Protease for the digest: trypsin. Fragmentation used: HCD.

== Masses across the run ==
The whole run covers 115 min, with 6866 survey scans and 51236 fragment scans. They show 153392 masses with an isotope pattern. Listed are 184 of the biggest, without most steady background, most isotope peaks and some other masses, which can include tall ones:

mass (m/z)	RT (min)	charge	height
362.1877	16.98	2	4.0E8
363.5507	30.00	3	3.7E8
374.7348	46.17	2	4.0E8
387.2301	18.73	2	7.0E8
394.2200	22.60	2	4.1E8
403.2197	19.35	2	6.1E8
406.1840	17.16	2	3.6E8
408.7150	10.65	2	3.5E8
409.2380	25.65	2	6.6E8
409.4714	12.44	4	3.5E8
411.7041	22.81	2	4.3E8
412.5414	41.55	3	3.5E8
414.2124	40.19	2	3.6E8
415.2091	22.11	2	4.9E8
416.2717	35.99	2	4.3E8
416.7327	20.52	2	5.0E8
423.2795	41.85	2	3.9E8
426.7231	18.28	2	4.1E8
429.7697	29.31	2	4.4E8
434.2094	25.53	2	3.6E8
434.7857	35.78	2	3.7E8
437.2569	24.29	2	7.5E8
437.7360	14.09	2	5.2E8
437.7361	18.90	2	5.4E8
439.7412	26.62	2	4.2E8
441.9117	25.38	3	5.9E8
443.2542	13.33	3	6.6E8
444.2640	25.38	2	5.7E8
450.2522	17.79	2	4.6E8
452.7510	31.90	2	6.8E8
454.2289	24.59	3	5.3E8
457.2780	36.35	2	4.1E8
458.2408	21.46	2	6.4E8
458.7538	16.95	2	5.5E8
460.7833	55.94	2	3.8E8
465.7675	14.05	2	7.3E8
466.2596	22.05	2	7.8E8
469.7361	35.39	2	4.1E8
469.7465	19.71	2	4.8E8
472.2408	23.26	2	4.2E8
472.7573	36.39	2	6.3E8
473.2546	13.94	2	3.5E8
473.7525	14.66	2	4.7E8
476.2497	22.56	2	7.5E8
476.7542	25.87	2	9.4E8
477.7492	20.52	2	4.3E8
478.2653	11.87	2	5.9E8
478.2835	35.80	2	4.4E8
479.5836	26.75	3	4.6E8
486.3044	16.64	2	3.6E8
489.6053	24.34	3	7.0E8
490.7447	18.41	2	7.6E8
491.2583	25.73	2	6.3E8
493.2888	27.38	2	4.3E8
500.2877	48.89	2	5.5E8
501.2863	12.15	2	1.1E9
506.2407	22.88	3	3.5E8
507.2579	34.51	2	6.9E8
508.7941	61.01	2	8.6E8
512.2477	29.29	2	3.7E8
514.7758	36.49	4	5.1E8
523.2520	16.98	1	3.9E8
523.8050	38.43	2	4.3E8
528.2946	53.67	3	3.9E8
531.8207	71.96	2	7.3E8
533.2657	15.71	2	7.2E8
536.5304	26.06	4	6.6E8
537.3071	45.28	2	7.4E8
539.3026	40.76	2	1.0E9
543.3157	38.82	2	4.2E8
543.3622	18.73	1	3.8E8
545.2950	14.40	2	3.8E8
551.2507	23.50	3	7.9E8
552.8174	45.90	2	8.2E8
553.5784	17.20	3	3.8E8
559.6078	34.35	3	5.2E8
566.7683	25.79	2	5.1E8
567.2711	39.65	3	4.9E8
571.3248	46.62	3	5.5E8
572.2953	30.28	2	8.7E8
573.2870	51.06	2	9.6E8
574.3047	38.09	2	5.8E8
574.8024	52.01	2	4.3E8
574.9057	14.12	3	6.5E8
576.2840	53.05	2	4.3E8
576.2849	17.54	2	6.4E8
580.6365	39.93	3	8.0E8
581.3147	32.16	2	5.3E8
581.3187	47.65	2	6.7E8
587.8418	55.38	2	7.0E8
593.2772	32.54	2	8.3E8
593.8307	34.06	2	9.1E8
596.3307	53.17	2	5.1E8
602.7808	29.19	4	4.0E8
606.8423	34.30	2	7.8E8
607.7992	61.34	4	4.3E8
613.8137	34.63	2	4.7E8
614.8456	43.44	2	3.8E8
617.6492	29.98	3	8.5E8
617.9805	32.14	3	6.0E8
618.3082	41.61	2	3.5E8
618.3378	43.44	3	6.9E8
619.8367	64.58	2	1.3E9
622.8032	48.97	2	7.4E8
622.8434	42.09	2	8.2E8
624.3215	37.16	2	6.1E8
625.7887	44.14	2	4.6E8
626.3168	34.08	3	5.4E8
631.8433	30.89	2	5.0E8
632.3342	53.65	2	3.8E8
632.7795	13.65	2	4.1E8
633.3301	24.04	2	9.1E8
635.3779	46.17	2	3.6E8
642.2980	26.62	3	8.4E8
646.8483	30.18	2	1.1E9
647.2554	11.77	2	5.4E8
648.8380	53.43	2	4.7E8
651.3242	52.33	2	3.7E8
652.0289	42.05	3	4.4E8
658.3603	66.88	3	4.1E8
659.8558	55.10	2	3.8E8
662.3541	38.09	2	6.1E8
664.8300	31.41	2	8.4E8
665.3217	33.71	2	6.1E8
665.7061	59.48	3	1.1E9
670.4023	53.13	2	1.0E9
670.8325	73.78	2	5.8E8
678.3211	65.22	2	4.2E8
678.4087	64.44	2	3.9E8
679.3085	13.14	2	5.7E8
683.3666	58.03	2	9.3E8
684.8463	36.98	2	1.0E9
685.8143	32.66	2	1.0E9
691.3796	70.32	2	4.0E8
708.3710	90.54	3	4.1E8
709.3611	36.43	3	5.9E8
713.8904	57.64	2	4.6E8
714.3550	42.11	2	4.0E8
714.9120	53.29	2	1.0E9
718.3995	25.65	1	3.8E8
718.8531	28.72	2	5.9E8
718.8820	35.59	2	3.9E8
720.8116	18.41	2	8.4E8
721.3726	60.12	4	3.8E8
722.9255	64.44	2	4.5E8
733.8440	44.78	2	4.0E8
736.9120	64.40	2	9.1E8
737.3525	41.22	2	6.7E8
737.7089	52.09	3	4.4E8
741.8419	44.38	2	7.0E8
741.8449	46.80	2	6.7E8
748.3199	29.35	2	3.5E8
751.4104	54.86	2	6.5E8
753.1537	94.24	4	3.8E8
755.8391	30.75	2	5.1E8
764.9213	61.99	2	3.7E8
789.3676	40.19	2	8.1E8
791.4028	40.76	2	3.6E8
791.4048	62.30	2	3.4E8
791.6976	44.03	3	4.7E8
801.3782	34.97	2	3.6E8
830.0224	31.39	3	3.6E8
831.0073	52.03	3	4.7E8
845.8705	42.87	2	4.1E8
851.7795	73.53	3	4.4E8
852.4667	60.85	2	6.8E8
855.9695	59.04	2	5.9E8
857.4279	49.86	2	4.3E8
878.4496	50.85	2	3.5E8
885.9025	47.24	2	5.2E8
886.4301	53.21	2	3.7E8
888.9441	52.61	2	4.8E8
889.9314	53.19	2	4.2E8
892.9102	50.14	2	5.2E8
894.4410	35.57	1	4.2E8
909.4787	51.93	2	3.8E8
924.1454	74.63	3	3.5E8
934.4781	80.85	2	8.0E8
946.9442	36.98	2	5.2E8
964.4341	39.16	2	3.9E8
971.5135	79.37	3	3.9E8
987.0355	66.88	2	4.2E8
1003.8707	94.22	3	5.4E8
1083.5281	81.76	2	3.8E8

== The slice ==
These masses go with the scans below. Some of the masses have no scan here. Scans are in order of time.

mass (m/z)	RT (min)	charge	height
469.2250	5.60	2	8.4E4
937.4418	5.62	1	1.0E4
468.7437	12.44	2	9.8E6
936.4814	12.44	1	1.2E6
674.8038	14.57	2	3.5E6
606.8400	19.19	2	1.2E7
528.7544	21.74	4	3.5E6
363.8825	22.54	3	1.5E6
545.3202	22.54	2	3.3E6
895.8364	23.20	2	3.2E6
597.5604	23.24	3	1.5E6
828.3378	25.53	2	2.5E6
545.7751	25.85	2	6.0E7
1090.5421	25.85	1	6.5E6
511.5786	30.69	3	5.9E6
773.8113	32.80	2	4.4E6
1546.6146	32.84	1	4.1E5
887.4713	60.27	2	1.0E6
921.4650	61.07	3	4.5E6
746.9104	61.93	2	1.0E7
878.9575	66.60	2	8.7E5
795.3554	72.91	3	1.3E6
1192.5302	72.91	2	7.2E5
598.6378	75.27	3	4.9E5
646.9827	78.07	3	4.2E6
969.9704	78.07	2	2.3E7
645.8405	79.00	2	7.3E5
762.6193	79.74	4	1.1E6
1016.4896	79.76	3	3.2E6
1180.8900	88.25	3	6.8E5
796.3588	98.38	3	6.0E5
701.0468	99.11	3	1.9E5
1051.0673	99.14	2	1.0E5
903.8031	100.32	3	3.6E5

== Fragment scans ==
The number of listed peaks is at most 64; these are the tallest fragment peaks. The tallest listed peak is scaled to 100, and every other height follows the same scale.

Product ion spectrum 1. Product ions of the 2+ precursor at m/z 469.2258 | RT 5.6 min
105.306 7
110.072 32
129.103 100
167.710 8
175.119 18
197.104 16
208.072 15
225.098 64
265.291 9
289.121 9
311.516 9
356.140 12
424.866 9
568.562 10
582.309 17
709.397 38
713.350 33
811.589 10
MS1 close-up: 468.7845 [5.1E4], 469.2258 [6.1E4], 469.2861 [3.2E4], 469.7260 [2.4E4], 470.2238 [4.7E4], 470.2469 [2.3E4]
Leading candidate: SHMVNGHR
Estimated confidence: 90%
Alternatives: none
Assignments:
105.306 7 ?
110.072 32 H immonium
129.103 100 ?
167.710 8 ?
175.119 18 y1
197.104 16 a2
208.072 15 ?
225.098 64 b2
265.291 9 ?
289.121 9 ?
311.516 9 ?
356.140 12 b3
424.866 9 ?
568.562 10 ?
582.309 17 y5
709.397 38 ?
713.350 33 y6
811.589 10 ?

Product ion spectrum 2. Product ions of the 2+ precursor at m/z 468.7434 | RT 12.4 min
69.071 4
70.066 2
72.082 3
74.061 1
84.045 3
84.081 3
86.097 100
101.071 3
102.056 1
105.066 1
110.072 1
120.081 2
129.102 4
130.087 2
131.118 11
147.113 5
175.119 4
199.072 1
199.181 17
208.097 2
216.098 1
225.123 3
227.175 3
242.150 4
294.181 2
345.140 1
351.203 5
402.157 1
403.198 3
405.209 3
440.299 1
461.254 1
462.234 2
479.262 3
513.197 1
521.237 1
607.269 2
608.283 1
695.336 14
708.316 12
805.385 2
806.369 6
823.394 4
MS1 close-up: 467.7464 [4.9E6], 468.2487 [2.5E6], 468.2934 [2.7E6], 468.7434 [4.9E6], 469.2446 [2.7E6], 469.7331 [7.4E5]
Leading candidate: IQSEQGFK
Estimated confidence: 99%
Alternatives: none
Assignments:
69.071 4 ?
70.066 2 ?
72.082 3 ?
74.061 1 ?
84.045 3 E-H2O immonium
84.081 3 K-NH3 immonium
86.097 100 L/I immonium
101.071 3 Q immonium
102.056 1 E immonium
105.066 1 ?
110.072 1 ?
120.081 2 F immonium
129.102 4 y1-H2O
130.087 2 y1-NH3
131.118 11 ?
147.113 5 y1
175.119 4 ?
199.072 1 ?
199.181 17 ?
208.097 2 ?
216.098 1 internal-QS
225.123 3 b2-NH3
227.175 3 ?
242.150 4 b2
294.181 2 y2
345.140 1 internal-QSE
351.203 5 y3
402.157 1 ?
403.198 3 y7-H2O++
405.209 3 ?
440.299 1 ?
461.254 1 y4-H2O
462.234 2 y4-NH3
479.262 3 y4
513.197 1 ?
521.237 1 ?
607.269 2 ?
608.283 1 ?
695.336 14 y6
708.316 12 ?
805.385 2 y7-H2O
806.369 6 y7-NH3
823.394 4 y7

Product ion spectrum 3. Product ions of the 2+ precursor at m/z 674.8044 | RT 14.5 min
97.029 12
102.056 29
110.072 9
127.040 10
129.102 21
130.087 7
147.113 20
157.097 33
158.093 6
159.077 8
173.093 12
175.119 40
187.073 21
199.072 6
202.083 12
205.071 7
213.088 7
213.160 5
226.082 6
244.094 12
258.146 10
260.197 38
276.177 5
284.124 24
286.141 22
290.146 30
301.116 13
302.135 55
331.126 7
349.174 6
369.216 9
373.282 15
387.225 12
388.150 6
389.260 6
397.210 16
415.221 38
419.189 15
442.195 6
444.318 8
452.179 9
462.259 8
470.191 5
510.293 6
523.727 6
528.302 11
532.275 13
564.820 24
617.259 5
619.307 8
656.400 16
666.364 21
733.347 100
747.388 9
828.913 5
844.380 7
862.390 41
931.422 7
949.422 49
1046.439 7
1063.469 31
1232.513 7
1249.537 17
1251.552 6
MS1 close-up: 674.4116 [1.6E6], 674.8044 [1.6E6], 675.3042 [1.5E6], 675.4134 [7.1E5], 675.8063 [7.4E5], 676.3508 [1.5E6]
Leading candidate: VGENSEGGSLEDR
Estimated confidence: 99%
Alternatives: none
Assignments:
97.029 12 ?
102.056 29 E immonium
110.072 9 ?
127.040 10 ?
129.102 21 a2
130.087 7 ?
147.113 20 ?
157.097 33 b2
158.093 6 y1-NH3
159.077 8 internal-GE-CO
173.093 12 ?
175.119 40 y1
187.073 21 internal-GE
199.072 6 ?
202.083 12 internal-NS
205.071 7 ?
213.088 7 ?
213.160 5 ?
226.082 6 internal-EN-H2O
244.094 12 internal-EN
258.146 10 a3
260.197 38 ?
276.177 5 ?
284.124 24 ?
286.141 22 b3
290.146 30 y2
301.116 13 internal-GEN
302.135 55 ?
331.126 7 internal-ENS
349.174 6 ?
369.216 9 ?
373.282 15 ?
387.225 12 ?
388.150 6 internal-GENS
389.260 6 ?
397.210 16 ?
415.221 38 ?
419.189 15 y3
442.195 6 ?
444.318 8 ?
452.179 9 ?
462.259 8 ?
470.191 5 b5-NH3
510.293 6 ?
523.727 6 y10-NH3++
528.302 11 ?
532.275 13 y4
564.820 24 ?
617.259 5 ?
619.307 8 y5
656.400 16 ?
666.364 21 ?
733.347 100 y7
747.388 9 ?
828.913 5 ?
844.380 7 y8-H2O
862.390 41 y8
931.422 7 y9-H2O
949.422 49 y9
1046.439 7 y10-NH3
1063.469 31 y10
1232.513 7 y12-NH3
1249.537 17 y12
1251.552 6 ?

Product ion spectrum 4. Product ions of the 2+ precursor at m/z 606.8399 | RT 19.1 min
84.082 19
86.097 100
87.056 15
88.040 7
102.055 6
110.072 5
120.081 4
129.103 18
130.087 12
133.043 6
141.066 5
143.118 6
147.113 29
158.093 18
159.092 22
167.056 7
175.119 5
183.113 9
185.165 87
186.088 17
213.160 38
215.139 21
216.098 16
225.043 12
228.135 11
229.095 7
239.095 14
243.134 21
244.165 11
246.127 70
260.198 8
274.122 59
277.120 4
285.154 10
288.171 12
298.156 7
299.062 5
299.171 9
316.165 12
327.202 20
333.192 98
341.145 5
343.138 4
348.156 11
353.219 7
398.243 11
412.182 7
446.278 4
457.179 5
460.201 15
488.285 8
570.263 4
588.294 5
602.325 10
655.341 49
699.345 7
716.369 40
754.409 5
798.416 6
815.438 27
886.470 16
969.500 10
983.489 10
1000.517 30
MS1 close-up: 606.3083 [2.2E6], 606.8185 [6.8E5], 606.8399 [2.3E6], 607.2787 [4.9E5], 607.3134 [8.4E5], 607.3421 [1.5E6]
Leading candidate: VLNAVNNNNLK
Estimated confidence: 99%
Alternatives: none
Assignments:
84.082 19 K-NH3 immonium
86.097 100 L/I immonium
87.056 15 N immonium
88.040 7 ?
102.055 6 ?
110.072 5 ?
120.081 4 ?
129.103 18 y1-H2O
130.087 12 y1-NH3
133.043 6 ?
141.066 5 ?
143.118 6 ?
147.113 29 y1
158.093 18 ?
159.092 22 ?
167.056 7 ?
175.119 5 ?
183.113 9 ?
185.165 87 a2
186.088 17 ?
213.160 38 b2
215.139 21 ?
216.098 16 ?
225.043 12 ?
228.135 11 ?
229.095 7 ?
239.095 14 ?
243.134 21 ?
244.165 11 ?
246.127 70 ?
260.198 8 y2
274.122 59 ?
277.120 4 ?
285.154 10 internal-NAV
288.171 12 ?
298.156 7 ?
299.062 5 ?
299.171 9 internal-LNA
316.165 12 ?
327.202 20 b3
333.192 98 ?
341.145 5 ?
343.138 4 internal-NNN
348.156 11 ?
353.219 7 ?
398.243 11 b4
412.182 7 ?
446.278 4 ?
457.179 5 internal-NNNN
460.201 15 ?
488.285 8 y4
570.263 4 ?
588.294 5 ?
602.325 10 y5
655.341 49 ?
699.345 7 y6-NH3
716.369 40 y6
754.409 5 ?
798.416 6 y7-NH3
815.438 27 y7
886.470 16 y8
969.500 10 ?
983.489 10 y9-NH3
1000.517 30 y9

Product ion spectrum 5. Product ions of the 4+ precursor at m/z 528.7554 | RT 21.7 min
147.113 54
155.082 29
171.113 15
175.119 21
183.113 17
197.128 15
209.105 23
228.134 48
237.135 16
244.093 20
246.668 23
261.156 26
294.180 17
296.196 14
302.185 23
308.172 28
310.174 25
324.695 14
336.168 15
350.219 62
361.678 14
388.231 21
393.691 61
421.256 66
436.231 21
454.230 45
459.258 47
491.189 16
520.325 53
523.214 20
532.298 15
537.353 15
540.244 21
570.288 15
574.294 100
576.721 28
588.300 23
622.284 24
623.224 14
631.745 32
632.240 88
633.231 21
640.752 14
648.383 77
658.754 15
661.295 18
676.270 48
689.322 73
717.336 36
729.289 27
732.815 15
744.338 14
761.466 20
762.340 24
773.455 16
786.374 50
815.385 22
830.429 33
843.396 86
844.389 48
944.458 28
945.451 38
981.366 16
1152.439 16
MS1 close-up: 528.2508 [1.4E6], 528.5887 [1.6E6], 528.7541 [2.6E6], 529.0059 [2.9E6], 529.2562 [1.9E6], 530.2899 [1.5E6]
Leading candidate: IVHAVQLAQGNHDC[Carbamidomethyl]DGSYK
Estimated confidence: 99%
Alternatives: none
Assignments:
147.113 54 y1
155.082 29 ?
171.113 15 ?
175.119 21 ?
183.113 17 ?
197.128 15 ?
209.105 23 ?
228.134 48 ?
237.135 16 ?
244.093 20 ?
246.668 23 ?
261.156 26 ?
294.180 17 ?
296.196 14 ?
302.185 23 ?
308.172 28 internal-VHA
310.174 25 y2
324.695 14 b6++
336.168 15 ?
350.219 62 b3
361.678 14 ?
388.231 21 ?
393.691 61 ?
421.256 66 b4
436.231 21 internal-HAVQ
454.230 45 y4
459.258 47 ?
491.189 16 y8++
520.325 53 b5
523.214 20 ?
532.298 15 ?
537.353 15 ?
540.244 21 ?
570.288 15 ?
574.294 100 ?
576.721 28 y10++
588.300 23 ?
622.284 24 ?
623.224 14 ?
631.745 32 y11-H2O++
632.240 88 y11-NH3++
633.231 21 ?
640.752 14 y11++
648.383 77 b6
658.754 15 ?
661.295 18 ?
676.270 48 y12++
689.322 73 ?
717.336 36 ?
729.289 27 y6
732.815 15 y13++
744.338 14 ?
761.466 20 b7
762.340 24 ?
773.455 16 ?
786.374 50 ?
815.385 22 ?
830.429 33 ?
843.396 86 ?
844.389 48 ?
944.458 28 ?
945.451 38 ?
981.366 16 y8
1152.439 16 y10

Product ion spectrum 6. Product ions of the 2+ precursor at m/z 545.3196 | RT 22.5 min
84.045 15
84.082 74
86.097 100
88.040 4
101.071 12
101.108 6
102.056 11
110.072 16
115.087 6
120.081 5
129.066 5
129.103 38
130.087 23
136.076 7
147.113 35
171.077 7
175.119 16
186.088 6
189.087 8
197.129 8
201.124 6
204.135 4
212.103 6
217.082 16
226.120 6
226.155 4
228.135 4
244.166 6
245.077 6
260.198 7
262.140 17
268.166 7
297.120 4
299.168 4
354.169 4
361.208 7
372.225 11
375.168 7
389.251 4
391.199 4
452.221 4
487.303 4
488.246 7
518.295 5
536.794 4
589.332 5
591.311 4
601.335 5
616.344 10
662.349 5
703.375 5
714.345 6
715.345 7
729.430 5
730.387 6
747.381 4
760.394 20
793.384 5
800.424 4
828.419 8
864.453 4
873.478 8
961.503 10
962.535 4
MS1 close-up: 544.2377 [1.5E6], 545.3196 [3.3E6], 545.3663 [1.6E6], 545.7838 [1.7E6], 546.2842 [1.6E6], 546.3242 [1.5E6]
Leading candidate: KPNYLIVDK
Estimated confidence: 99%
Alternatives: none
Assignments:
84.045 15 ?
84.082 74 K-NH3 immonium
86.097 100 L/I immonium
88.040 4 D immonium
101.071 12 ?
101.108 6 a1
102.056 11 ?
110.072 16 ?
115.087 6 ?
120.081 5 ?
129.066 5 ?
129.103 38 y1-H2O
130.087 23 y1-NH3
136.076 7 Y immonium
147.113 35 y1
171.077 7 ?
175.119 16 ?
186.088 6 ?
189.087 8 ?
197.129 8 ?
201.124 6 ?
204.135 4 ?
212.103 6 ?
217.082 16 ?
226.120 6 ?
226.155 4 b2
228.135 4 ?
244.166 6 ?
245.077 6 ?
260.198 7 ?
262.140 17 y2
268.166 7 ?
297.120 4 ?
299.168 4 ?
354.169 4 ?
361.208 7 y3
372.225 11 ?
375.168 7 internal-PNY
389.251 4 ?
391.199 4 internal-NYL
452.221 4 ?
487.303 4 ?
488.246 7 ?
518.295 5 ?
536.794 4 ?
589.332 5 ?
591.311 4 ?
601.335 5 internal-PNYLI
616.344 10 b5
662.349 5 ?
703.375 5 ?
714.345 6 ?
715.345 7 ?
729.430 5 b6
730.387 6 ?
747.381 4 ?
760.394 20 ?
793.384 5 ?
800.424 4 ?
828.419 8 ?
864.453 4 ?
873.478 8 ?
961.503 10 ?
962.535 4 ?
Looks chimeric with: TDLGNAETIR (2+), giving y1 175.119, b2 217.082, y3 389.251, y4 518.295, y5 589.332, y6 703.375, y7 760.394, y8 873.478

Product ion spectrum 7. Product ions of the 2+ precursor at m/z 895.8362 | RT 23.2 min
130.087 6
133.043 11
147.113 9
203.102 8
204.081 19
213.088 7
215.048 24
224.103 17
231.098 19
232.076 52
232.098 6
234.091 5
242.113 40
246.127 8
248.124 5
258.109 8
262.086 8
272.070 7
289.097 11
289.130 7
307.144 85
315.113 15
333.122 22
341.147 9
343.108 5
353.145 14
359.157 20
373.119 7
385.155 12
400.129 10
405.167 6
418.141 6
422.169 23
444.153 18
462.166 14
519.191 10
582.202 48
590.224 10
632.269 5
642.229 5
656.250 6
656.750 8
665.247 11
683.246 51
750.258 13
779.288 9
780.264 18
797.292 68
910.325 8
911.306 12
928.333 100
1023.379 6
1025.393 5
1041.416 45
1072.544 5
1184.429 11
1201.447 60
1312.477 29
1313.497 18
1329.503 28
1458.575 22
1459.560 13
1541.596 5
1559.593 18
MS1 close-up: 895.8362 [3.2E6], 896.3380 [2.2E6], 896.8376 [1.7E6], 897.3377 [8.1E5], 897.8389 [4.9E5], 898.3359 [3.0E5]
Leading candidate: AC[Carbamidomethyl]TEQC[Carbamidomethyl]IMNTC[Carbamidomethyl]DC[Carbamidomethyl]K
Estimated confidence: 99%
Alternatives: none
Assignments:
130.087 6 y1-NH3
133.043 11 C(cam) immonium
147.113 9 y1
203.102 8 internal-TE-CO
204.081 19 a2
213.088 7 internal-TE-H2O
215.048 24 ?
224.103 17 ?
231.098 19 internal-TE
232.076 52 b2
232.098 6 ?
234.091 5 internal-C[Carbamidomethyl]T-CO
242.113 40 ?
246.127 8 ?
248.124 5 ?
258.109 8 internal-EQ
262.086 8 internal-C[Carbamidomethyl]T
272.070 7 ?
289.097 11 internal-QC[Carbamidomethyl]
289.130 7 ?
307.144 85 y2
315.113 15 b3-H2O
333.122 22 b3
341.147 9 internal-TEQ-H2O
343.108 5 ?
353.145 14 ?
359.157 20 internal-TEQ
373.119 7 ?
385.155 12 ?
400.129 10 internal-EQC[Carbamidomethyl]-H2O
405.167 6 ?
418.141 6 internal-EQC[Carbamidomethyl]
422.169 23 y3
444.153 18 b4-H2O
462.166 14 b4
519.191 10 internal-C[Carbamidomethyl]TEQ
582.202 48 y4
590.224 10 b5
632.269 5 ?
642.229 5 ?
656.250 6 y10-H2O++
656.750 8 y10-NH3++
665.247 11 ?
683.246 51 y5
750.258 13 b6
779.288 9 y6-H2O
780.264 18 y6-NH3
797.292 68 y6
910.325 8 y7-H2O
911.306 12 y7-NH3
928.333 100 y7
1023.379 6 ?
1025.393 5 ?
1041.416 45 y8
1072.544 5 ?
1184.429 11 y9-NH3
1201.447 60 y9
1312.477 29 y10-NH3
1313.497 18 ?
1329.503 28 y10
1458.575 22 ?
1459.560 13 ?
1541.596 5 y12-H2O
1559.593 18 y12

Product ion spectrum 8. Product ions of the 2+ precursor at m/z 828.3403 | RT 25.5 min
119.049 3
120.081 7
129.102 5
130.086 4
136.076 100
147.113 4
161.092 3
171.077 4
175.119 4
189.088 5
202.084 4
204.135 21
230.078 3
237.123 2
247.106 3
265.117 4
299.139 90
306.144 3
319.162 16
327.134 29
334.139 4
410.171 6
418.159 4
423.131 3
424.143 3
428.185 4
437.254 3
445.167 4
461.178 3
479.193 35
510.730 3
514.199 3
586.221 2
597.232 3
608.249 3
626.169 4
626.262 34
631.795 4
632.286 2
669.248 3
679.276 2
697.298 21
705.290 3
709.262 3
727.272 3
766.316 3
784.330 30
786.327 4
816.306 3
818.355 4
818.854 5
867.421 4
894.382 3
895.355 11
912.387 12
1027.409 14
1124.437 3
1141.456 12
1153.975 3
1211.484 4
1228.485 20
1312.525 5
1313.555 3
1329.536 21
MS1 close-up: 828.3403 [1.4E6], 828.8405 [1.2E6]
Leading candidate: YYTSNDQSAFC[Carbamidomethyl]DGK
Estimated confidence: 99%
Alternatives: none
Assignments:
119.049 3 ?
120.081 7 F immonium
129.102 5 y1-H2O
130.086 4 y1-NH3
136.076 100 Y immonium
147.113 4 y1
161.092 3 internal-TS-CO
171.077 4 internal-TS-H2O
175.119 4 ?
189.088 5 internal-TS
202.084 4 internal-SN
204.135 21 y2
230.078 3 internal-ND
237.123 2 internal-YT-CO
247.106 3 internal-YT-H2O
265.117 4 internal-YT
299.139 90 a2
306.144 3 internal-SAF
319.162 16 y3
327.134 29 b2
334.139 4 ?
410.171 6 b3-H2O
418.159 4 internal-TSND
423.131 3 internal-FC[Carbamidomethyl]D
424.143 3 ?
428.185 4 b3
437.254 3 ?
445.167 4 internal-SNDQ
461.178 3 y4-H2O
479.193 35 y4
510.730 3 ?
514.199 3 ?
586.221 2 ?
597.232 3 ?
608.249 3 y5-H2O
626.169 4 ?
626.262 34 y5
631.795 4 ?
632.286 2 ?
669.248 3 ?
679.276 2 ?
697.298 21 y6
705.290 3 ?
709.262 3 ?
727.272 3 ?
766.316 3 y7-H2O
784.330 30 y7
786.327 4 ?
816.306 3 ?
818.355 4 ?
818.854 5 ?
867.421 4 ?
894.382 3 y8-H2O
895.355 11 y8-NH3
912.387 12 y8
1027.409 14 y9
1124.437 3 y10-NH3
1141.456 12 y10
1153.975 3 ?
1211.484 4 ?
1228.485 20 y11
1312.525 5 y12-NH3
1313.555 3 ?
1329.536 21 y12

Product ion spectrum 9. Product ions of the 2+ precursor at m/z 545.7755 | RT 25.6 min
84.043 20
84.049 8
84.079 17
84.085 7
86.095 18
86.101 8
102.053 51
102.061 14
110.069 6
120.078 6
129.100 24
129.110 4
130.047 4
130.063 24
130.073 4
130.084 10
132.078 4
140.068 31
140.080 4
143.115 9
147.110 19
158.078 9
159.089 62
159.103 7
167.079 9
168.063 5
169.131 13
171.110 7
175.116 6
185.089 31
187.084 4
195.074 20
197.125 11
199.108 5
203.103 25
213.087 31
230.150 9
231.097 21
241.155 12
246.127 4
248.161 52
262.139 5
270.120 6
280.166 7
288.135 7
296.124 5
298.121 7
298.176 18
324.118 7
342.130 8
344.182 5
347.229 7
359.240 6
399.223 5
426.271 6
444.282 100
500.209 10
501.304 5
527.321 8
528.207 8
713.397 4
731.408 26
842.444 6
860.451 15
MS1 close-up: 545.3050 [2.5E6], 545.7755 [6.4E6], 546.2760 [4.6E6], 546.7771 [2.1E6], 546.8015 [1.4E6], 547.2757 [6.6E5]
Leading candidate: ETEWTPVTK
Estimated confidence: 99%
Alternatives: none
Assignments:
84.043 20 E-H2O immonium
84.049 8 ?
84.079 17 ?
84.085 7 ?
86.095 18 ?
86.101 8 ?
102.053 51 a1
102.061 14 ?
110.069 6 ?
120.078 6 ?
129.100 24 ?
129.110 4 ?
130.047 4 ?
130.063 24 ?
130.073 4 ?
130.084 10 ?
132.078 4 ?
140.068 31 ?
140.080 4 ?
143.115 9 ?
147.110 19 ?
158.078 9 ?
159.089 62 ?
159.103 7 ?
167.079 9 ?
168.063 5 ?
169.131 13 ?
171.110 7 ?
175.116 6 ?
185.089 31 ?
187.084 4 ?
195.074 20 ?
197.125 11 ?
199.108 5 internal-TP
203.103 25 a2
213.087 31 b2-H2O
230.150 9 y2-H2O
231.097 21 b2
241.155 12 ?
246.127 4 ?
248.161 52 y2
262.139 5 ?
270.120 6 ?
280.166 7 internal-TPV-H2O
288.135 7 internal-WT
296.124 5 ?
298.121 7 ?
298.176 18 internal-TPV
324.118 7 ?
342.130 8 b3-H2O
344.182 5 ?
347.229 7 y3
359.240 6 ?
399.223 5 internal-TPVT
426.271 6 y4-H2O
444.282 100 y4
500.209 10 ?
501.304 5 ?
527.321 8 y5-H2O
528.207 8 b4-H2O
713.397 4 y6-H2O
731.408 26 y6
842.444 6 y7-H2O
860.451 15 y7

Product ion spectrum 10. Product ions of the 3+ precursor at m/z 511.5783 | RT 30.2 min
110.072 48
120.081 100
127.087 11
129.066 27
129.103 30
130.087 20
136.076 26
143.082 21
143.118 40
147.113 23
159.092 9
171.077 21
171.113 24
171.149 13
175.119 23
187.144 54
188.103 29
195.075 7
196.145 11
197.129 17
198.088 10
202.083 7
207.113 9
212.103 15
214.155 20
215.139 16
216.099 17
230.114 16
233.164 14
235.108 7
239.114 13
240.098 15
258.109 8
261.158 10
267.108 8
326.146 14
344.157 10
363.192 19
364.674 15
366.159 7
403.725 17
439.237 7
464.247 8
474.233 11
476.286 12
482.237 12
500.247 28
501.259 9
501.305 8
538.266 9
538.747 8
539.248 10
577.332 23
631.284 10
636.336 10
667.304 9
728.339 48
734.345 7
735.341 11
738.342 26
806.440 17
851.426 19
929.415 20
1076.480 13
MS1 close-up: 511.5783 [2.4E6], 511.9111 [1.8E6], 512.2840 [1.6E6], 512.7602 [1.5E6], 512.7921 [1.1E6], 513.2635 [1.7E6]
Leading candidate: NTQIFSNPMHTDK
Estimated confidence: 99%
Alternatives: none
Assignments:
110.072 48 H immonium
120.081 100 F immonium
127.087 11 ?
129.066 27 ?
129.103 30 y1-H2O
130.087 20 y1-NH3
136.076 26 ?
143.082 21 ?
143.118 40 ?
147.113 23 y1
159.092 9 ?
171.077 21 ?
171.113 24 ?
171.149 13 ?
175.119 23 ?
187.144 54 ?
188.103 29 a2
195.075 7 ?
196.145 11 ?
197.129 17 ?
198.088 10 b2-H2O
202.083 7 ?
207.113 9 ?
212.103 15 ?
214.155 20 ?
215.139 16 ?
216.099 17 b2
230.114 16 ?
233.164 14 ?
235.108 7 ?
239.114 13 ?
240.098 15 ?
258.109 8 ?
261.158 10 ?
267.108 8 ?
326.146 14 b3-H2O
344.157 10 b3
363.192 19 y3
364.674 15 y6++
366.159 7 internal-PMH
403.725 17 ?
439.237 7 ?
464.247 8 ?
474.233 11 ?
476.286 12 ?
482.237 12 y4-H2O
500.247 28 y4
501.259 9 ?
501.305 8 ?
538.266 9 ?
538.747 8 y9++
539.248 10 y9++ isotope
577.332 23 ?
631.284 10 y5
636.336 10 ?
667.304 9 ?
728.339 48 y6
734.345 7 ?
735.341 11 ?
738.342 26 ?
806.440 17 ?
851.426 19 ?
929.415 20 y8
1076.480 13 y9
Looks chimeric with: AVIAESFER (2+), giving b2 171.113, y1 175.119, y4 538.266, y5 667.304, y6 738.342, y7 851.426

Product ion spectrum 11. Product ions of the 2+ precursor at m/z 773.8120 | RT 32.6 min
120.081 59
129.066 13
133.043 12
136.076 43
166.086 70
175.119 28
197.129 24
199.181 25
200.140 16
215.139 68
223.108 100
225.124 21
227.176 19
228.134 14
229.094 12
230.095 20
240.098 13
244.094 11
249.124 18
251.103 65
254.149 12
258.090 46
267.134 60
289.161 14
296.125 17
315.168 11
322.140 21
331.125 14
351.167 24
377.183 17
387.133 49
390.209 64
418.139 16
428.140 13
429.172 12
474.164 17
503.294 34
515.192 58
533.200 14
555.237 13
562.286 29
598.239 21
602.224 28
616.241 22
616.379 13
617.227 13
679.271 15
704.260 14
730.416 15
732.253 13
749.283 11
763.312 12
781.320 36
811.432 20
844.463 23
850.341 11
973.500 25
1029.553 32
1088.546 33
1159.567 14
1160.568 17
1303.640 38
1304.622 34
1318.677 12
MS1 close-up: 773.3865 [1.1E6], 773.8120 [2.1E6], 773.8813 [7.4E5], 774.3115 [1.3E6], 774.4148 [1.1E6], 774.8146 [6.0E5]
Leading candidate: SYANNESPC[Carbamidomethyl]EQTF
Estimated confidence: 99%
Alternatives: none
Assignments:
120.081 59 F immonium
129.066 13 ?
133.043 12 C(cam) immonium
136.076 43 Y immonium
166.086 70 y1
175.119 28 ?
197.129 24 ?
199.181 25 ?
200.140 16 ?
215.139 68 ?
223.108 100 a2
225.124 21 ?
227.176 19 ?
228.134 14 ?
229.094 12 ?
230.095 20 ?
240.098 13 ?
244.094 11 ?
249.124 18 y2-H2O
251.103 65 b2
254.149 12 ?
258.090 46 ?
267.134 60 y2
289.161 14 ?
296.125 17 ?
315.168 11 ?
322.140 21 b3
331.125 14 internal-NES
351.167 24 ?
377.183 17 y3-H2O
387.133 49 internal-PC[Carbamidomethyl]E
390.209 64 ?
418.139 16 internal-C[Carbamidomethyl]EQ
428.140 13 ?
429.172 12 internal-ANNE
474.164 17 internal-ESPC[Carbamidomethyl]
503.294 34 ?
515.192 58 internal-PC[Carbamidomethyl]EQ
533.200 14 b5-NH3
555.237 13 ?
562.286 29 ?
598.239 21 ?
602.224 28 ?
616.241 22 internal-PC[Carbamidomethyl]EQT
616.379 13 ?
617.227 13 ?
679.271 15 b6
704.260 14 ?
730.416 15 ?
732.253 13 ?
749.283 11 ?
763.312 12 y6-H2O
781.320 36 y6
811.432 20 ?
844.463 23 ?
850.341 11 y7-H2O
973.500 25 ?
1029.553 32 ?
1088.546 33 ?
1159.567 14 ?
1160.568 17 ?
1303.640 38 ?
1304.622 34 ?
1318.677 12 ?

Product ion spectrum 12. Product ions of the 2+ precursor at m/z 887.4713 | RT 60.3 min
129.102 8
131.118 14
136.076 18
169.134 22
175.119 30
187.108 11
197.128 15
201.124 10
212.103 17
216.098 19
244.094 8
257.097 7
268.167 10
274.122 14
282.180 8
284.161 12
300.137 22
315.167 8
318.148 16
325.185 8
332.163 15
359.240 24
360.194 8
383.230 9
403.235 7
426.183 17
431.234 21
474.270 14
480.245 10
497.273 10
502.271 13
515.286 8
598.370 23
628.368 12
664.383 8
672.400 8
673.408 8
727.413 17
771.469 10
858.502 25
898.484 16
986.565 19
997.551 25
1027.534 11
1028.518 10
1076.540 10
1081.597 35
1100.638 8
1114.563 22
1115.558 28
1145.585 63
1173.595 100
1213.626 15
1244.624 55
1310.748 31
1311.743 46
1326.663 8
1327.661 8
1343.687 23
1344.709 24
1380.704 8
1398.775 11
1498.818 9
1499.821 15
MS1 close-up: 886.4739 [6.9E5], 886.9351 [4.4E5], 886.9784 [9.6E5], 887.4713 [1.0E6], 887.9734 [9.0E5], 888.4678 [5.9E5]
Leading candidate: VSMLVAPSFDEPNIVR
Estimated confidence: 90%
Alternatives: none
Assignments:
129.102 8 ?
131.118 14 ?
136.076 18 ?
169.134 22 ?
175.119 30 y1
187.108 11 b2
197.128 15 ?
201.124 10 ?
212.103 17 ?
216.098 19 ?
244.094 8 ?
257.097 7 ?
268.167 10 internal-VAP
274.122 14 ?
282.180 8 ?
284.161 12 ?
300.137 22 b3-H2O
315.167 8 ?
318.148 16 b3
325.185 8 internal-PNI
332.163 15 internal-SML
359.240 24 ?
360.194 8 ?
383.230 9 ?
403.235 7 a4
426.183 17 ?
431.234 21 b4
474.270 14 ?
480.245 10 ?
497.273 10 ?
502.271 13 ?
515.286 8 ?
598.370 23 y5
628.368 12 ?
664.383 8 ?
672.400 8 ?
673.408 8 ?
727.413 17 y6
771.469 10 ?
858.502 25 ?
898.484 16 ?
986.565 19 ?
997.551 25 ?
1027.534 11 ?
1028.518 10 ?
1076.540 10 y9
1081.597 35 ?
1100.638 8 ?
1114.563 22 ?
1115.558 28 ?
1145.585 63 ?
1173.595 100 y10
1213.626 15 ?
1244.624 55 y11
1310.748 31 ?
1311.743 46 ?
1326.663 8 y12-NH3
1327.661 8 y12-NH3 isotope
1343.687 23 y12
1344.709 24 ?
1380.704 8 ?
1398.775 11 ?
1498.818 9 ?
1499.821 15 ?
Looks chimeric with: LC[Carbamidomethyl]TSPNIQSVVVDIAR (2+), giving b2 274.122, y3 359.240, y4 474.270, y6 672.400, y7 771.469, y8 858.502, y9 986.565, y12 1310.748, y14 1498.818

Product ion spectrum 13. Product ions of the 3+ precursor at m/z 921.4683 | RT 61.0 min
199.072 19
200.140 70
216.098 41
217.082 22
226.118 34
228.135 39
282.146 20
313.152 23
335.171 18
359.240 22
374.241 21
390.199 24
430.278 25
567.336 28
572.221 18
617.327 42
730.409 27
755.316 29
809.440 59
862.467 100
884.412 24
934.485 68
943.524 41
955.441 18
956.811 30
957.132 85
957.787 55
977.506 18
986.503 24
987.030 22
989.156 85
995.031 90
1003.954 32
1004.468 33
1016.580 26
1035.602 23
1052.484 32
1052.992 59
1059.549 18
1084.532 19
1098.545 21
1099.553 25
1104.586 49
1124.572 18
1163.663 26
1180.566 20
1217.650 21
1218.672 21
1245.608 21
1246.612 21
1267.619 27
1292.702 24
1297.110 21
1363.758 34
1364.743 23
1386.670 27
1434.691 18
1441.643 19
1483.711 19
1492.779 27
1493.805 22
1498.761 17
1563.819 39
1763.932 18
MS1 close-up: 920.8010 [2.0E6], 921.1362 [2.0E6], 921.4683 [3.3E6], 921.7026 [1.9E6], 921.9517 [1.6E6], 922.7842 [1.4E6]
Leading candidate: QVASEEEPQSLAEAEQLLNQHAAIR picked at isotope +1
Estimated confidence: 99%
Alternatives: none
Assignments:
199.072 19 ?
200.140 70 a2
216.098 41 ?
217.082 22 ?
226.118 34 ?
228.135 39 b2
282.146 20 b3-NH3
313.152 23 internal-PQS
335.171 18 ?
359.240 22 y3
374.241 21 ?
390.199 24 ?
430.278 25 y4
567.336 28 y5
572.221 18 ?
617.327 42 ?
730.409 27 ?
755.316 29 b7-H2O
809.440 59 y7
862.467 100 ?
884.412 24 ?
934.485 68 ?
943.524 41 ?
955.441 18 ?
956.811 30 ?
957.132 85 ?
957.787 55 ?
977.506 18 ?
986.503 24 y18-NH3++
987.030 22 ?
989.156 85 ?
995.031 90 y18++
1003.954 32 ?
1004.468 33 ?
1016.580 26 ?
1035.602 23 y9
1052.484 32 ?
1052.992 59 ?
1059.549 18 y19++
1084.532 19 ?
1098.545 21 ?
1099.553 25 ?
1104.586 49 ?
1124.572 18 ?
1163.663 26 y10
1180.566 20 b11-H2O
1217.650 21 ?
1218.672 21 ?
1245.608 21 ?
1246.612 21 ?
1267.619 27 y23++
1292.702 24 y11
1297.110 21 ?
1363.758 34 y12
1364.743 23 ?
1386.670 27 ?
1434.691 18 ?
1441.643 19 ?
1483.711 19 ?
1492.779 27 y13
1493.805 22 ?
1498.761 17 ?
1563.819 39 y14
1763.932 18 y16

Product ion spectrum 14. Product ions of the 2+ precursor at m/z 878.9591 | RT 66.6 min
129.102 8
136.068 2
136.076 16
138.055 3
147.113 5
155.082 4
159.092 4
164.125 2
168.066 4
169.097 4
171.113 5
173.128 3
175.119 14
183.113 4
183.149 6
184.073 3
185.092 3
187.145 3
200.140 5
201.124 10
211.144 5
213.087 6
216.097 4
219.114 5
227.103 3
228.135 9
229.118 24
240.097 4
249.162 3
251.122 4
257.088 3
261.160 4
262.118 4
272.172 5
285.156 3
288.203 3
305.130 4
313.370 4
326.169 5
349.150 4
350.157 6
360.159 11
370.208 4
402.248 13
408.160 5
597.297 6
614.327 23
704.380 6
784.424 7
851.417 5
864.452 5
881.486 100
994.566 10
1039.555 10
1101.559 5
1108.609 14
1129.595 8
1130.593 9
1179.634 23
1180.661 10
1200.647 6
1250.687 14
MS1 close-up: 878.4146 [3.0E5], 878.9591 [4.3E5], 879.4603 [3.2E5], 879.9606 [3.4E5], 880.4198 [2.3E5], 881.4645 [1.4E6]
Leading candidate: VEMFAANLPGLPDNIR
Estimated confidence: 99%
Alternatives: none
Assignments:
129.102 8 ?
136.068 2 ?
136.076 16 ?
138.055 3 ?
147.113 5 ?
155.082 4 internal-PG
159.092 4 ?
164.125 2 ?
168.066 4 ?
169.097 4 ?
171.113 5 internal-GL
173.128 3 ?
175.119 14 y1
183.113 4 ?
183.149 6 internal-LP-CO
184.073 3 ?
185.092 3 internal-PD-CO
187.145 3 ?
200.140 5 internal-NL-CO
201.124 10 a2
211.144 5 internal-LP
213.087 6 internal-PD
216.097 4 ?
219.114 5 internal-FA
227.103 3 ?
228.135 9 internal-NL
229.118 24 b2
240.097 4 ?
249.162 3 ?
251.122 4 ?
257.088 3 ?
261.160 4 ?
262.118 4 ?
272.172 5 ?
285.156 3 ?
288.203 3 y2
305.130 4 ?
313.370 4 ?
326.169 5 internal-LPD
349.150 4 ?
350.157 6 ?
360.159 11 b3
370.208 4 internal-AANL
402.248 13 y3
408.160 5 internal-EMF
597.297 6 y5-NH3
614.327 23 y5
704.380 6 ?
784.424 7 y7
851.417 5 ?
864.452 5 y8-NH3
881.486 100 y8
994.566 10 y9
1039.555 10 ?
1101.559 5 ?
1108.609 14 y10
1129.595 8 ?
1130.593 9 ?
1179.634 23 y11
1180.661 10 ?
1200.647 6 ?
1250.687 14 y12

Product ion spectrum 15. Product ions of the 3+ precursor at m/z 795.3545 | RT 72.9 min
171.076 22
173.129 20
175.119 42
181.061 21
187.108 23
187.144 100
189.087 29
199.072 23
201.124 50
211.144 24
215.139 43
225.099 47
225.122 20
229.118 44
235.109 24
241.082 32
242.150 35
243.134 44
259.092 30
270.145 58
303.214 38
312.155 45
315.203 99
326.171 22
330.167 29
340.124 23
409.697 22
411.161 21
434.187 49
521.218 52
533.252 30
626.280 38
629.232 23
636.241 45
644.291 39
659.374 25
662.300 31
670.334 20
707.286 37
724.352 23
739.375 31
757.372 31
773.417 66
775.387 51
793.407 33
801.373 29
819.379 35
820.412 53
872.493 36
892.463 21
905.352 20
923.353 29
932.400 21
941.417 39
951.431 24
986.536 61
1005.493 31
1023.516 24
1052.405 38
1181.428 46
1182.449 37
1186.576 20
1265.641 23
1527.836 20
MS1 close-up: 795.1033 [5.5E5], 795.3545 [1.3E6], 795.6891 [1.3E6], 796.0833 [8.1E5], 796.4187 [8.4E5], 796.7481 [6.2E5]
Leading candidate: STVESSAILESVEEESADSHMF
Estimated confidence: 90%
Alternatives: none
Assignments:
171.076 22 b2-H2O
173.129 20 ?
175.119 42 ?
181.061 21 ?
187.108 23 ?
187.144 100 ?
189.087 29 b2
199.072 23 ?
201.124 50 ?
211.144 24 ?
215.139 43 ?
225.099 47 ?
225.122 20 ?
229.118 44 ?
235.109 24 ?
241.082 32 ?
242.150 35 ?
243.134 44 ?
259.092 30 ?
270.145 58 b3-H2O
303.214 38 ?
312.155 45 internal-TVE-H2O
315.203 99 ?
326.171 22 ?
330.167 29 internal-TVE
340.124 23 internal-DSH
409.697 22 ?
411.161 21 internal-ADSH
434.187 49 y3
521.218 52 y4
533.252 30 ?
626.280 38 ?
629.232 23 ?
636.241 45 y5
644.291 39 b7-H2O
659.374 25 ?
662.300 31 b7
670.334 20 ?
707.286 37 y6
724.352 23 ?
739.375 31 ?
757.372 31 b8-H2O
773.417 66 ?
775.387 51 b8
793.407 33 ?
801.373 29 ?
819.379 35 ?
820.412 53 ?
872.493 36 ?
892.463 21 ?
905.352 20 y8-H2O
923.353 29 y8
932.400 21 ?
941.417 39 ?
951.431 24 ?
986.536 61 ?
1005.493 31 ?
1023.516 24 ?
1052.405 38 y9
1181.428 46 y10
1182.449 37 ?
1186.576 20 ?
1265.641 23 ?
1527.836 20 ?

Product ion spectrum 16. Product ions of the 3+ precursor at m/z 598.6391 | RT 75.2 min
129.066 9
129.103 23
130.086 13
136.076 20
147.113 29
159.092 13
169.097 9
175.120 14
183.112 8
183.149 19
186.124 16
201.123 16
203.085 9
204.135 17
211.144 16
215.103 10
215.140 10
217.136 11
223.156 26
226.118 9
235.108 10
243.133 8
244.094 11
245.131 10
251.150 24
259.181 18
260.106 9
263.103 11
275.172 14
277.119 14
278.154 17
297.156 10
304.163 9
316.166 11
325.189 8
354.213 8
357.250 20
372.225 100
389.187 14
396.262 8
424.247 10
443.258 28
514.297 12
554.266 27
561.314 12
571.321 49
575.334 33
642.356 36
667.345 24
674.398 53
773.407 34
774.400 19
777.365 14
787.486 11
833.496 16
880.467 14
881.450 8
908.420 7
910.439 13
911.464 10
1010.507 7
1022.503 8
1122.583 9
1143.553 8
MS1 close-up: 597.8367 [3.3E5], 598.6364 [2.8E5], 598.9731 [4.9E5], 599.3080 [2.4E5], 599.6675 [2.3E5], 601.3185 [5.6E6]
Leading candidate: FDLSSVQMIMAGAAPAGK
Estimated confidence: 99%
Alternatives: none
Assignments:
129.066 9 ?
129.103 23 y1-H2O
130.086 13 y1-NH3
136.076 20 ?
147.113 29 y1
159.092 13 ?
169.097 9 ?
175.120 14 ?
183.112 8 ?
183.149 19 ?
186.124 16 y2-H2O
201.123 16 ?
203.085 9 ?
204.135 17 y2
211.144 16 ?
215.103 10 ?
215.140 10 ?
217.136 11 ?
223.156 26 ?
226.118 9 internal-PAG
235.108 10 a2
243.133 8 ?
244.094 11 ?
245.131 10 ?
251.150 24 ?
259.181 18 ?
260.106 9 internal-MAG
263.103 11 b2
275.172 14 y3
277.119 14 ?
278.154 17 ?
297.156 10 internal-GAAP
304.163 9 ?
316.166 11 ?
325.189 8 ?
354.213 8 y4-H2O
357.250 20 ?
372.225 100 y4
389.187 14 ?
396.262 8 ?
424.247 10 ?
443.258 28 y5
514.297 12 y6
554.266 27 ?
561.314 12 ?
571.321 49 y7
575.334 33 ?
642.356 36 y8
667.345 24 ?
674.398 53 ?
773.407 34 ?
774.400 19 ?
777.365 14 ?
787.486 11 ?
833.496 16 ?
880.467 14 ?
881.450 8 ?
908.420 7 b8
910.439 13 ?
911.464 10 ?
1010.507 7 ?
1022.503 8 ?
1122.583 9 ?
1143.553 8 ?

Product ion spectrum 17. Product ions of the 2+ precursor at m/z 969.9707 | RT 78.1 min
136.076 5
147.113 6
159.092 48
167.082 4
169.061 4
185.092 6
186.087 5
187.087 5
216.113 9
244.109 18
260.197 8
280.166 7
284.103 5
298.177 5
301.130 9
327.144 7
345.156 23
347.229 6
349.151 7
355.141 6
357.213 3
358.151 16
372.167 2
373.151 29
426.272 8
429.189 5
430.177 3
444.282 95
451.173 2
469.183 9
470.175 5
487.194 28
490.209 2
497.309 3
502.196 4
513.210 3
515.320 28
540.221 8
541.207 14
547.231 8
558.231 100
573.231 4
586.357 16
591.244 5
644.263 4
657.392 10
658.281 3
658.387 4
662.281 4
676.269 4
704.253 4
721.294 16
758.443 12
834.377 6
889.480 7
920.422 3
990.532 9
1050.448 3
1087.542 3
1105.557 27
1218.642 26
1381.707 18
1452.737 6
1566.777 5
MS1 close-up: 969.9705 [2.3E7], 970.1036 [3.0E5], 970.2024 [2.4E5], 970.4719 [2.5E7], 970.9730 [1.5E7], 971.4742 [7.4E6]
Leading candidate: [Acetyl]-SGWNAYIDTMTAAAPSIK
Estimated confidence: 99%
Alternatives: none
Assignments:
136.076 5 Y immonium
147.113 6 y1
159.092 48 W immonium
167.082 4 internal-PS-H2O
169.061 4 b2-H2O
185.092 6 internal-PS
186.087 5 internal-NA
187.087 5 ?
216.113 9 internal-GW-CO
244.109 18 internal-GW
260.197 8 y2
280.166 7 internal-PSI-H2O
284.103 5 ?
298.177 5 internal-PSI
301.130 9 internal-WN
327.144 7 ?
345.156 23 a3
347.229 6 y3
349.151 7 internal-NAY
355.141 6 b3-H2O
357.213 3 ?
358.151 16 internal-GWN
372.167 2 internal-WNA
373.151 29 b3
426.272 8 y4-H2O
429.189 5 internal-GWNA
430.177 3 ?
444.282 95 y4
451.173 2 ?
469.183 9 b4-H2O
470.175 5 ?
487.194 28 b4
490.209 2 ?
497.309 3 y5-H2O
502.196 4 ?
513.210 3 ?
515.320 28 y5
540.221 8 b5-H2O
541.207 14 b5-NH3
547.231 8 ?
558.231 100 b5
573.231 4 ?
586.357 16 y6
591.244 5 ?
644.263 4 ?
657.392 10 y7
658.281 3 ?
658.387 4 ?
662.281 4 ?
676.269 4 ?
704.253 4 ?
721.294 16 b6
758.443 12 y8
834.377 6 b7
889.480 7 y9
920.422 3 ?
990.532 9 y10
1050.448 3 b9
1087.542 3 y11-H2O
1105.557 27 y11
1218.642 26 y12
1381.707 18 y13
1452.737 6 y14
1566.777 5 y15

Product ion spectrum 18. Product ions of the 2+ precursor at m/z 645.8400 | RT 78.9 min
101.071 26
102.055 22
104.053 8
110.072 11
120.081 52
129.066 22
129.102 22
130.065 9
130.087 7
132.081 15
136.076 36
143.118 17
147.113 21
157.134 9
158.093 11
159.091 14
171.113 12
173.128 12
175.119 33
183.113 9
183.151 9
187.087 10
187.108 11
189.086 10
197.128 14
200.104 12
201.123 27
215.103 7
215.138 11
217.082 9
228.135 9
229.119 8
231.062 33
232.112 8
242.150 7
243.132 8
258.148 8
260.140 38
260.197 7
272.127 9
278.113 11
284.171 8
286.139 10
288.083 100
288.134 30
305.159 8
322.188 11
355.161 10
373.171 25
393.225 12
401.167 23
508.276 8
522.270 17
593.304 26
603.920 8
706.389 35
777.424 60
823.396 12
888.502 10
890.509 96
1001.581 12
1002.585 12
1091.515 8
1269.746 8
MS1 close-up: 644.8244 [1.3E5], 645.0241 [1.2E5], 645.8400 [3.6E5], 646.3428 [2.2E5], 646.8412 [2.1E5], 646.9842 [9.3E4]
Leading candidate: DDGIIALAEAFR
Estimated confidence: 99%
Alternatives: none
Assignments:
101.071 26 ?
102.055 22 E immonium
104.053 8 ?
110.072 11 ?
120.081 52 F immonium
129.066 22 ?
129.102 22 ?
130.065 9 ?
130.087 7 ?
132.081 15 ?
136.076 36 ?
143.118 17 internal-GI-CO
147.113 21 ?
157.134 9 ?
158.093 11 y1-NH3
159.091 14 ?
171.113 12 internal-GI
173.128 12 ?
175.119 33 y1
183.113 9 ?
183.151 9 ?
187.087 10 ?
187.108 11 ?
189.086 10 ?
197.128 14 ?
200.104 12 ?
201.123 27 ?
215.103 7 ?
215.138 11 ?
217.082 9 ?
228.135 9 ?
229.119 8 ?
231.062 33 b2
232.112 8 ?
242.150 7 ?
243.132 8 ?
258.148 8 ?
260.140 38 ?
260.197 7 ?
272.127 9 ?
278.113 11 ?
284.171 8 ?
286.139 10 internal-DGI
288.083 100 b3
288.134 30 ?
305.159 8 y2-NH3
322.188 11 y2
355.161 10 ?
373.171 25 a4
393.225 12 y3
401.167 23 b4
508.276 8 ?
522.270 17 y4
593.304 26 y5
603.920 8 ?
706.389 35 y6
777.424 60 y7
823.396 12 ?
888.502 10 ?
890.509 96 y8
1001.581 12 ?
1002.585 12 ?
1091.515 8 ?
1269.746 8 ?

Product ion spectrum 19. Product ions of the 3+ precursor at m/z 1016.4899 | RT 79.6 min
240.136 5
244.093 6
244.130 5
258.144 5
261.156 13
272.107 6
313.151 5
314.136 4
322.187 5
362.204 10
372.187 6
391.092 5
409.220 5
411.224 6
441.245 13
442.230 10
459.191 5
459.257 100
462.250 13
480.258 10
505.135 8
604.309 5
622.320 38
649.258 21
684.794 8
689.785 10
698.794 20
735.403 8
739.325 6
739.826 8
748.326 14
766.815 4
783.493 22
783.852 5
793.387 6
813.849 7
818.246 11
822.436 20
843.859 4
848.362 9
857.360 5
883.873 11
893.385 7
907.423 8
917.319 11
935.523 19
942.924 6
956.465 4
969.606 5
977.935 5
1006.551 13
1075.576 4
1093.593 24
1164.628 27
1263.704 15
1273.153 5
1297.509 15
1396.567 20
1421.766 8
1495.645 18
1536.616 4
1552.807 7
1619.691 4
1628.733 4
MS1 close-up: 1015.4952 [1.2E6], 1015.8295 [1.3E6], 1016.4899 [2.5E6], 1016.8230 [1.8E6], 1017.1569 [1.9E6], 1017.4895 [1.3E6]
Leading candidate: AIHSAPSEGGC[Carbamidomethyl]DDVVMSAVASALSLYPTNK
Estimated confidence: 99%
Alternatives: none
Assignments:
240.136 5 internal-SAV-H2O
244.093 6 internal-EGG
244.130 5 y2-NH3
258.144 5 internal-SAV
261.156 13 y2
272.107 6 ?
313.151 5 internal-PTN
314.136 4 internal-PSE
322.187 5 b3
362.204 10 y3
372.187 6 ?
391.092 5 internal-C[Carbamidomethyl]DD
409.220 5 b4
411.224 6 ?
441.245 13 y4-H2O
442.230 10 y4-NH3
459.191 5 ?
459.257 100 y4
462.250 13 b5-H2O
480.258 10 b5
505.135 8 ?
604.309 5 y5-H2O
622.320 38 y5
649.258 21 b13++
684.794 8 ?
689.785 10 b14-H2O++
698.794 20 b14++
735.403 8 y6
739.325 6 b15-H2O++
739.826 8 b15-H2O++ isotope
748.326 14 b15++
766.815 4 ?
783.493 22 ?
783.852 5 ?
793.387 6 b8
813.849 7 b16++
818.246 11 ?
822.436 20 y7
843.859 4 ?
848.362 9 b17-H2O++
857.360 5 b17++
883.873 11 b18-H2O++
893.385 7 ?
907.423 8 b10
917.319 11 ?
935.523 19 y8
942.924 6 ?
956.465 4 ?
969.606 5 ?
977.935 5 b20++
1006.551 13 y9
1075.576 4 y10-H2O
1093.593 24 y10
1164.628 27 y11
1263.704 15 y12
1273.153 5 ?
1297.509 15 b13
1396.567 20 b14
1421.766 8 y14
1495.645 18 b15
1536.616 4 ?
1552.807 7 y15
1619.691 4 ?
1628.733 4 ?

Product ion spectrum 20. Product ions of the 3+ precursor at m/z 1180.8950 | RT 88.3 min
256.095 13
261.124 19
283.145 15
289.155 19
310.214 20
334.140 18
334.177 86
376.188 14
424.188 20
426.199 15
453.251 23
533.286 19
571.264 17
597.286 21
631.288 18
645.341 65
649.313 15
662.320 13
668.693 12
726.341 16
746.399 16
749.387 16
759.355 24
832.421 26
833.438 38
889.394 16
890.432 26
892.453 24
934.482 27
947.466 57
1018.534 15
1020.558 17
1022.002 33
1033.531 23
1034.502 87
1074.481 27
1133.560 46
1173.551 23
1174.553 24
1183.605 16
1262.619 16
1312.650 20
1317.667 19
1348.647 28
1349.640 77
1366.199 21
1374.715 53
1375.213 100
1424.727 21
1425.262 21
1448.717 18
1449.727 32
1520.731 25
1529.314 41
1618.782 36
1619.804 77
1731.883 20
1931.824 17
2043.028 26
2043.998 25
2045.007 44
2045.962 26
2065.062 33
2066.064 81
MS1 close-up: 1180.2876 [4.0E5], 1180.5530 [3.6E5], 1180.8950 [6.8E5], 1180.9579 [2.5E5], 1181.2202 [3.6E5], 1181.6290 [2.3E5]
Leading candidate: AGESVSEVEWVNLSDSAQMAVSEVSGGSTPLMER picked at isotope +2
Estimated confidence: 85%
Alternatives: none
Assignments:
256.095 13 ?
261.124 19 ?
283.145 15 ?
289.155 19 ?
310.214 20 ?
334.140 18 ?
334.177 86 ?
376.188 14 ?
424.188 20 ?
426.199 15 b5-H2O
453.251 23 ?
533.286 19 ?
571.264 17 ?
597.286 21 ?
631.288 18 ?
645.341 65 y5
649.313 15 ?
662.320 13 ?
668.693 12 ?
726.341 16 ?
746.399 16 y6
749.387 16 ?
759.355 24 b8
832.421 26 ?
833.438 38 ?
889.394 16 ?
890.432 26 y8
892.453 24 ?
934.482 27 ?
947.466 57 y9
1018.534 15 ?
1020.558 17 ?
1022.002 33 ?
1033.531 23 ?
1034.502 87 y10
1074.481 27 b10
1133.560 46 y11
1173.551 23 b11
1174.553 24 parent-NH3+++
1183.605 16 ?
1262.619 16 y12
1312.650 20 ?
1317.667 19 ?
1348.647 28 ?
1349.640 77 y13
1366.199 21 ?
1374.715 53 ?
1375.213 100 ?
1424.727 21 ?
1425.262 21 ?
1448.717 18 y14
1449.727 32 y14 isotope
1520.731 25 ?
1529.314 41 ?
1618.782 36 ?
1619.804 77 ?
1731.883 20 ?
1931.824 17 ?
2043.028 26 ?
2043.998 25 ?
2045.007 44 ?
2045.962 26 ?
2065.062 33 ?
2066.064 81 ?

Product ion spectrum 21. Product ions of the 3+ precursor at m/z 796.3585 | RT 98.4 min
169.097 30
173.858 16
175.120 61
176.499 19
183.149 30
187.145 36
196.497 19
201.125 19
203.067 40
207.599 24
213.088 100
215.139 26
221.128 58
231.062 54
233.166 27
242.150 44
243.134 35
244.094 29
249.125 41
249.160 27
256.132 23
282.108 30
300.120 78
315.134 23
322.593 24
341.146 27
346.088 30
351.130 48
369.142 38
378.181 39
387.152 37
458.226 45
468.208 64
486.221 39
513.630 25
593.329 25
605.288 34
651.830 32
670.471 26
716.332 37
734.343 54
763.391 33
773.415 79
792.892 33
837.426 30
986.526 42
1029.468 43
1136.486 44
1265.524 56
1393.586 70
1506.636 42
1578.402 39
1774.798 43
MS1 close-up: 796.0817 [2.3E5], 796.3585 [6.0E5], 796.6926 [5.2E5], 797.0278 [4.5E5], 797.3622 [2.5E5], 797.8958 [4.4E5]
Leading candidate: unknown

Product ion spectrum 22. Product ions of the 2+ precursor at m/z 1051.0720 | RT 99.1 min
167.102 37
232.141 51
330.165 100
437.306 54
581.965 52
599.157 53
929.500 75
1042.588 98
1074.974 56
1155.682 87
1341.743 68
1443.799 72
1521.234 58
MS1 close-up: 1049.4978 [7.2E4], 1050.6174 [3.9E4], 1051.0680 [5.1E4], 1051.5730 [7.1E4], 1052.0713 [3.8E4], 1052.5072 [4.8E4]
Leading candidate: TDLLDTTWILENLELVGR
Estimated confidence: 90%
Alternatives: none
Assignments:
167.102 37 ?
232.141 51 y2
330.165 100 b3
437.306 54 ?
581.965 52 ?
599.157 53 ?
929.500 75 y8
1042.588 98 y9
1074.974 56 ?
1155.682 87 y10
1341.743 68 y11
1443.799 72 ?
1521.234 58 ?

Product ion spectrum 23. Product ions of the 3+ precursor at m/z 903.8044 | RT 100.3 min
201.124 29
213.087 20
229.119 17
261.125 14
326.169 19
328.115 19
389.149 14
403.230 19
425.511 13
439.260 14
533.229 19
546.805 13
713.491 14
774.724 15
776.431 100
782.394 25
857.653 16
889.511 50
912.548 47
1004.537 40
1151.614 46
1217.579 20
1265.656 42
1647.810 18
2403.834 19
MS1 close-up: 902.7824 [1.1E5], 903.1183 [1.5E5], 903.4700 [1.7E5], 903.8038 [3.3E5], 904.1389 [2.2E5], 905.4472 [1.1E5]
Leading candidate: EVDPDIITGYNILNFDLPYILDR picked at isotope +1
Estimated confidence: 90%
Alternatives: none
Assignments:
201.124 29 a2
213.087 20 internal-DP
229.119 17 b2
261.125 14 internal-PY
326.169 19 internal-PDI
328.115 19 internal-DPD
389.149 14 ?
403.230 19 y3
425.511 13 ?
439.260 14 ?
533.229 19 ?
546.805 13 ?
713.491 14 ?
774.724 15 ?
776.431 100 y6
782.394 25 b7
857.653 16 ?
889.511 50 y7
912.548 47 ?
1004.537 40 y8
1151.614 46 y9
1217.579 20 b11
1265.656 42 y10
1647.810 18 ?
2403.834 19 ?

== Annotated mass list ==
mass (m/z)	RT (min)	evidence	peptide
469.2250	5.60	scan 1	SHMVNGHR
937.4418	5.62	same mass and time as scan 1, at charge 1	SHMVNGHR
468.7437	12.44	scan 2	IQSEQGFK
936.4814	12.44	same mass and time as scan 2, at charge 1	IQSEQGFK
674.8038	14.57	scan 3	VGENSEGGSLEDR
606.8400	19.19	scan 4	VLNAVNNNNLK
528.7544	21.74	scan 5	IVHAVQLAQGNHDC[Carbamidomethyl]DGSYK
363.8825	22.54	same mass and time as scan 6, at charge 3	KPNYLIVDK
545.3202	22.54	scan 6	KPNYLIVDK
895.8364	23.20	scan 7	AC[Carbamidomethyl]TEQC[Carbamidomethyl]IMNTC[Carbamidomethyl]DC[Carbamidomethyl]K
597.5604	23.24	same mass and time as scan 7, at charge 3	AC[Carbamidomethyl]TEQC[Carbamidomethyl]IMNTC[Carbamidomethyl]DC[Carbamidomethyl]K
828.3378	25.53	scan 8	YYTSNDQSAFC[Carbamidomethyl]DGK
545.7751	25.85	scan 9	ETEWTPVTK
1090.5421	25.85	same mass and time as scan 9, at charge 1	ETEWTPVTK
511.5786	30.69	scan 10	NTQIFSNPMHTDK
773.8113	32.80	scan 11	SYANNESPC[Carbamidomethyl]EQTF
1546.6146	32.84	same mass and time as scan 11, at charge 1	SYANNESPC[Carbamidomethyl]EQTF
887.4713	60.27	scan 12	VSMLVAPSFDEPNIVR
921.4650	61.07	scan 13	QVASEEEPQSLAEAEQLLNQHAAIR picked at isotope +1
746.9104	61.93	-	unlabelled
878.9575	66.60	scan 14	VEMFAANLPGLPDNIR
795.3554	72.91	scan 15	STVESSAILESVEEESADSHMF
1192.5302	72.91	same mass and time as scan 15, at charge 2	STVESSAILESVEEESADSHMF
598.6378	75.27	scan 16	FDLSSVQMIMAGAAPAGK
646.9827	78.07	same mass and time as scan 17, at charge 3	[Acetyl]-SGWNAYIDTMTAAAPSIK
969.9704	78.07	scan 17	[Acetyl]-SGWNAYIDTMTAAAPSIK
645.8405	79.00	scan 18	DDGIIALAEAFR
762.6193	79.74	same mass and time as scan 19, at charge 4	AIHSAPSEGGC[Carbamidomethyl]DDVVMSAVASALSLYPTNK
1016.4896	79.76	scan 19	AIHSAPSEGGC[Carbamidomethyl]DDVVMSAVASALSLYPTNK
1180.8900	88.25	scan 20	AGESVSEVEWVNLSDSAQMAVSEVSGGSTPLMER picked at isotope +2
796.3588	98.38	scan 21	unlabelled
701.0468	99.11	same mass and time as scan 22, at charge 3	TDLLDTTWILENLELVGR
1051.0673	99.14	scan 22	TDLLDTTWILENLELVGR
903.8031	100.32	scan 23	EVDPDIITGYNILNFDLPYILDR picked at isotope +1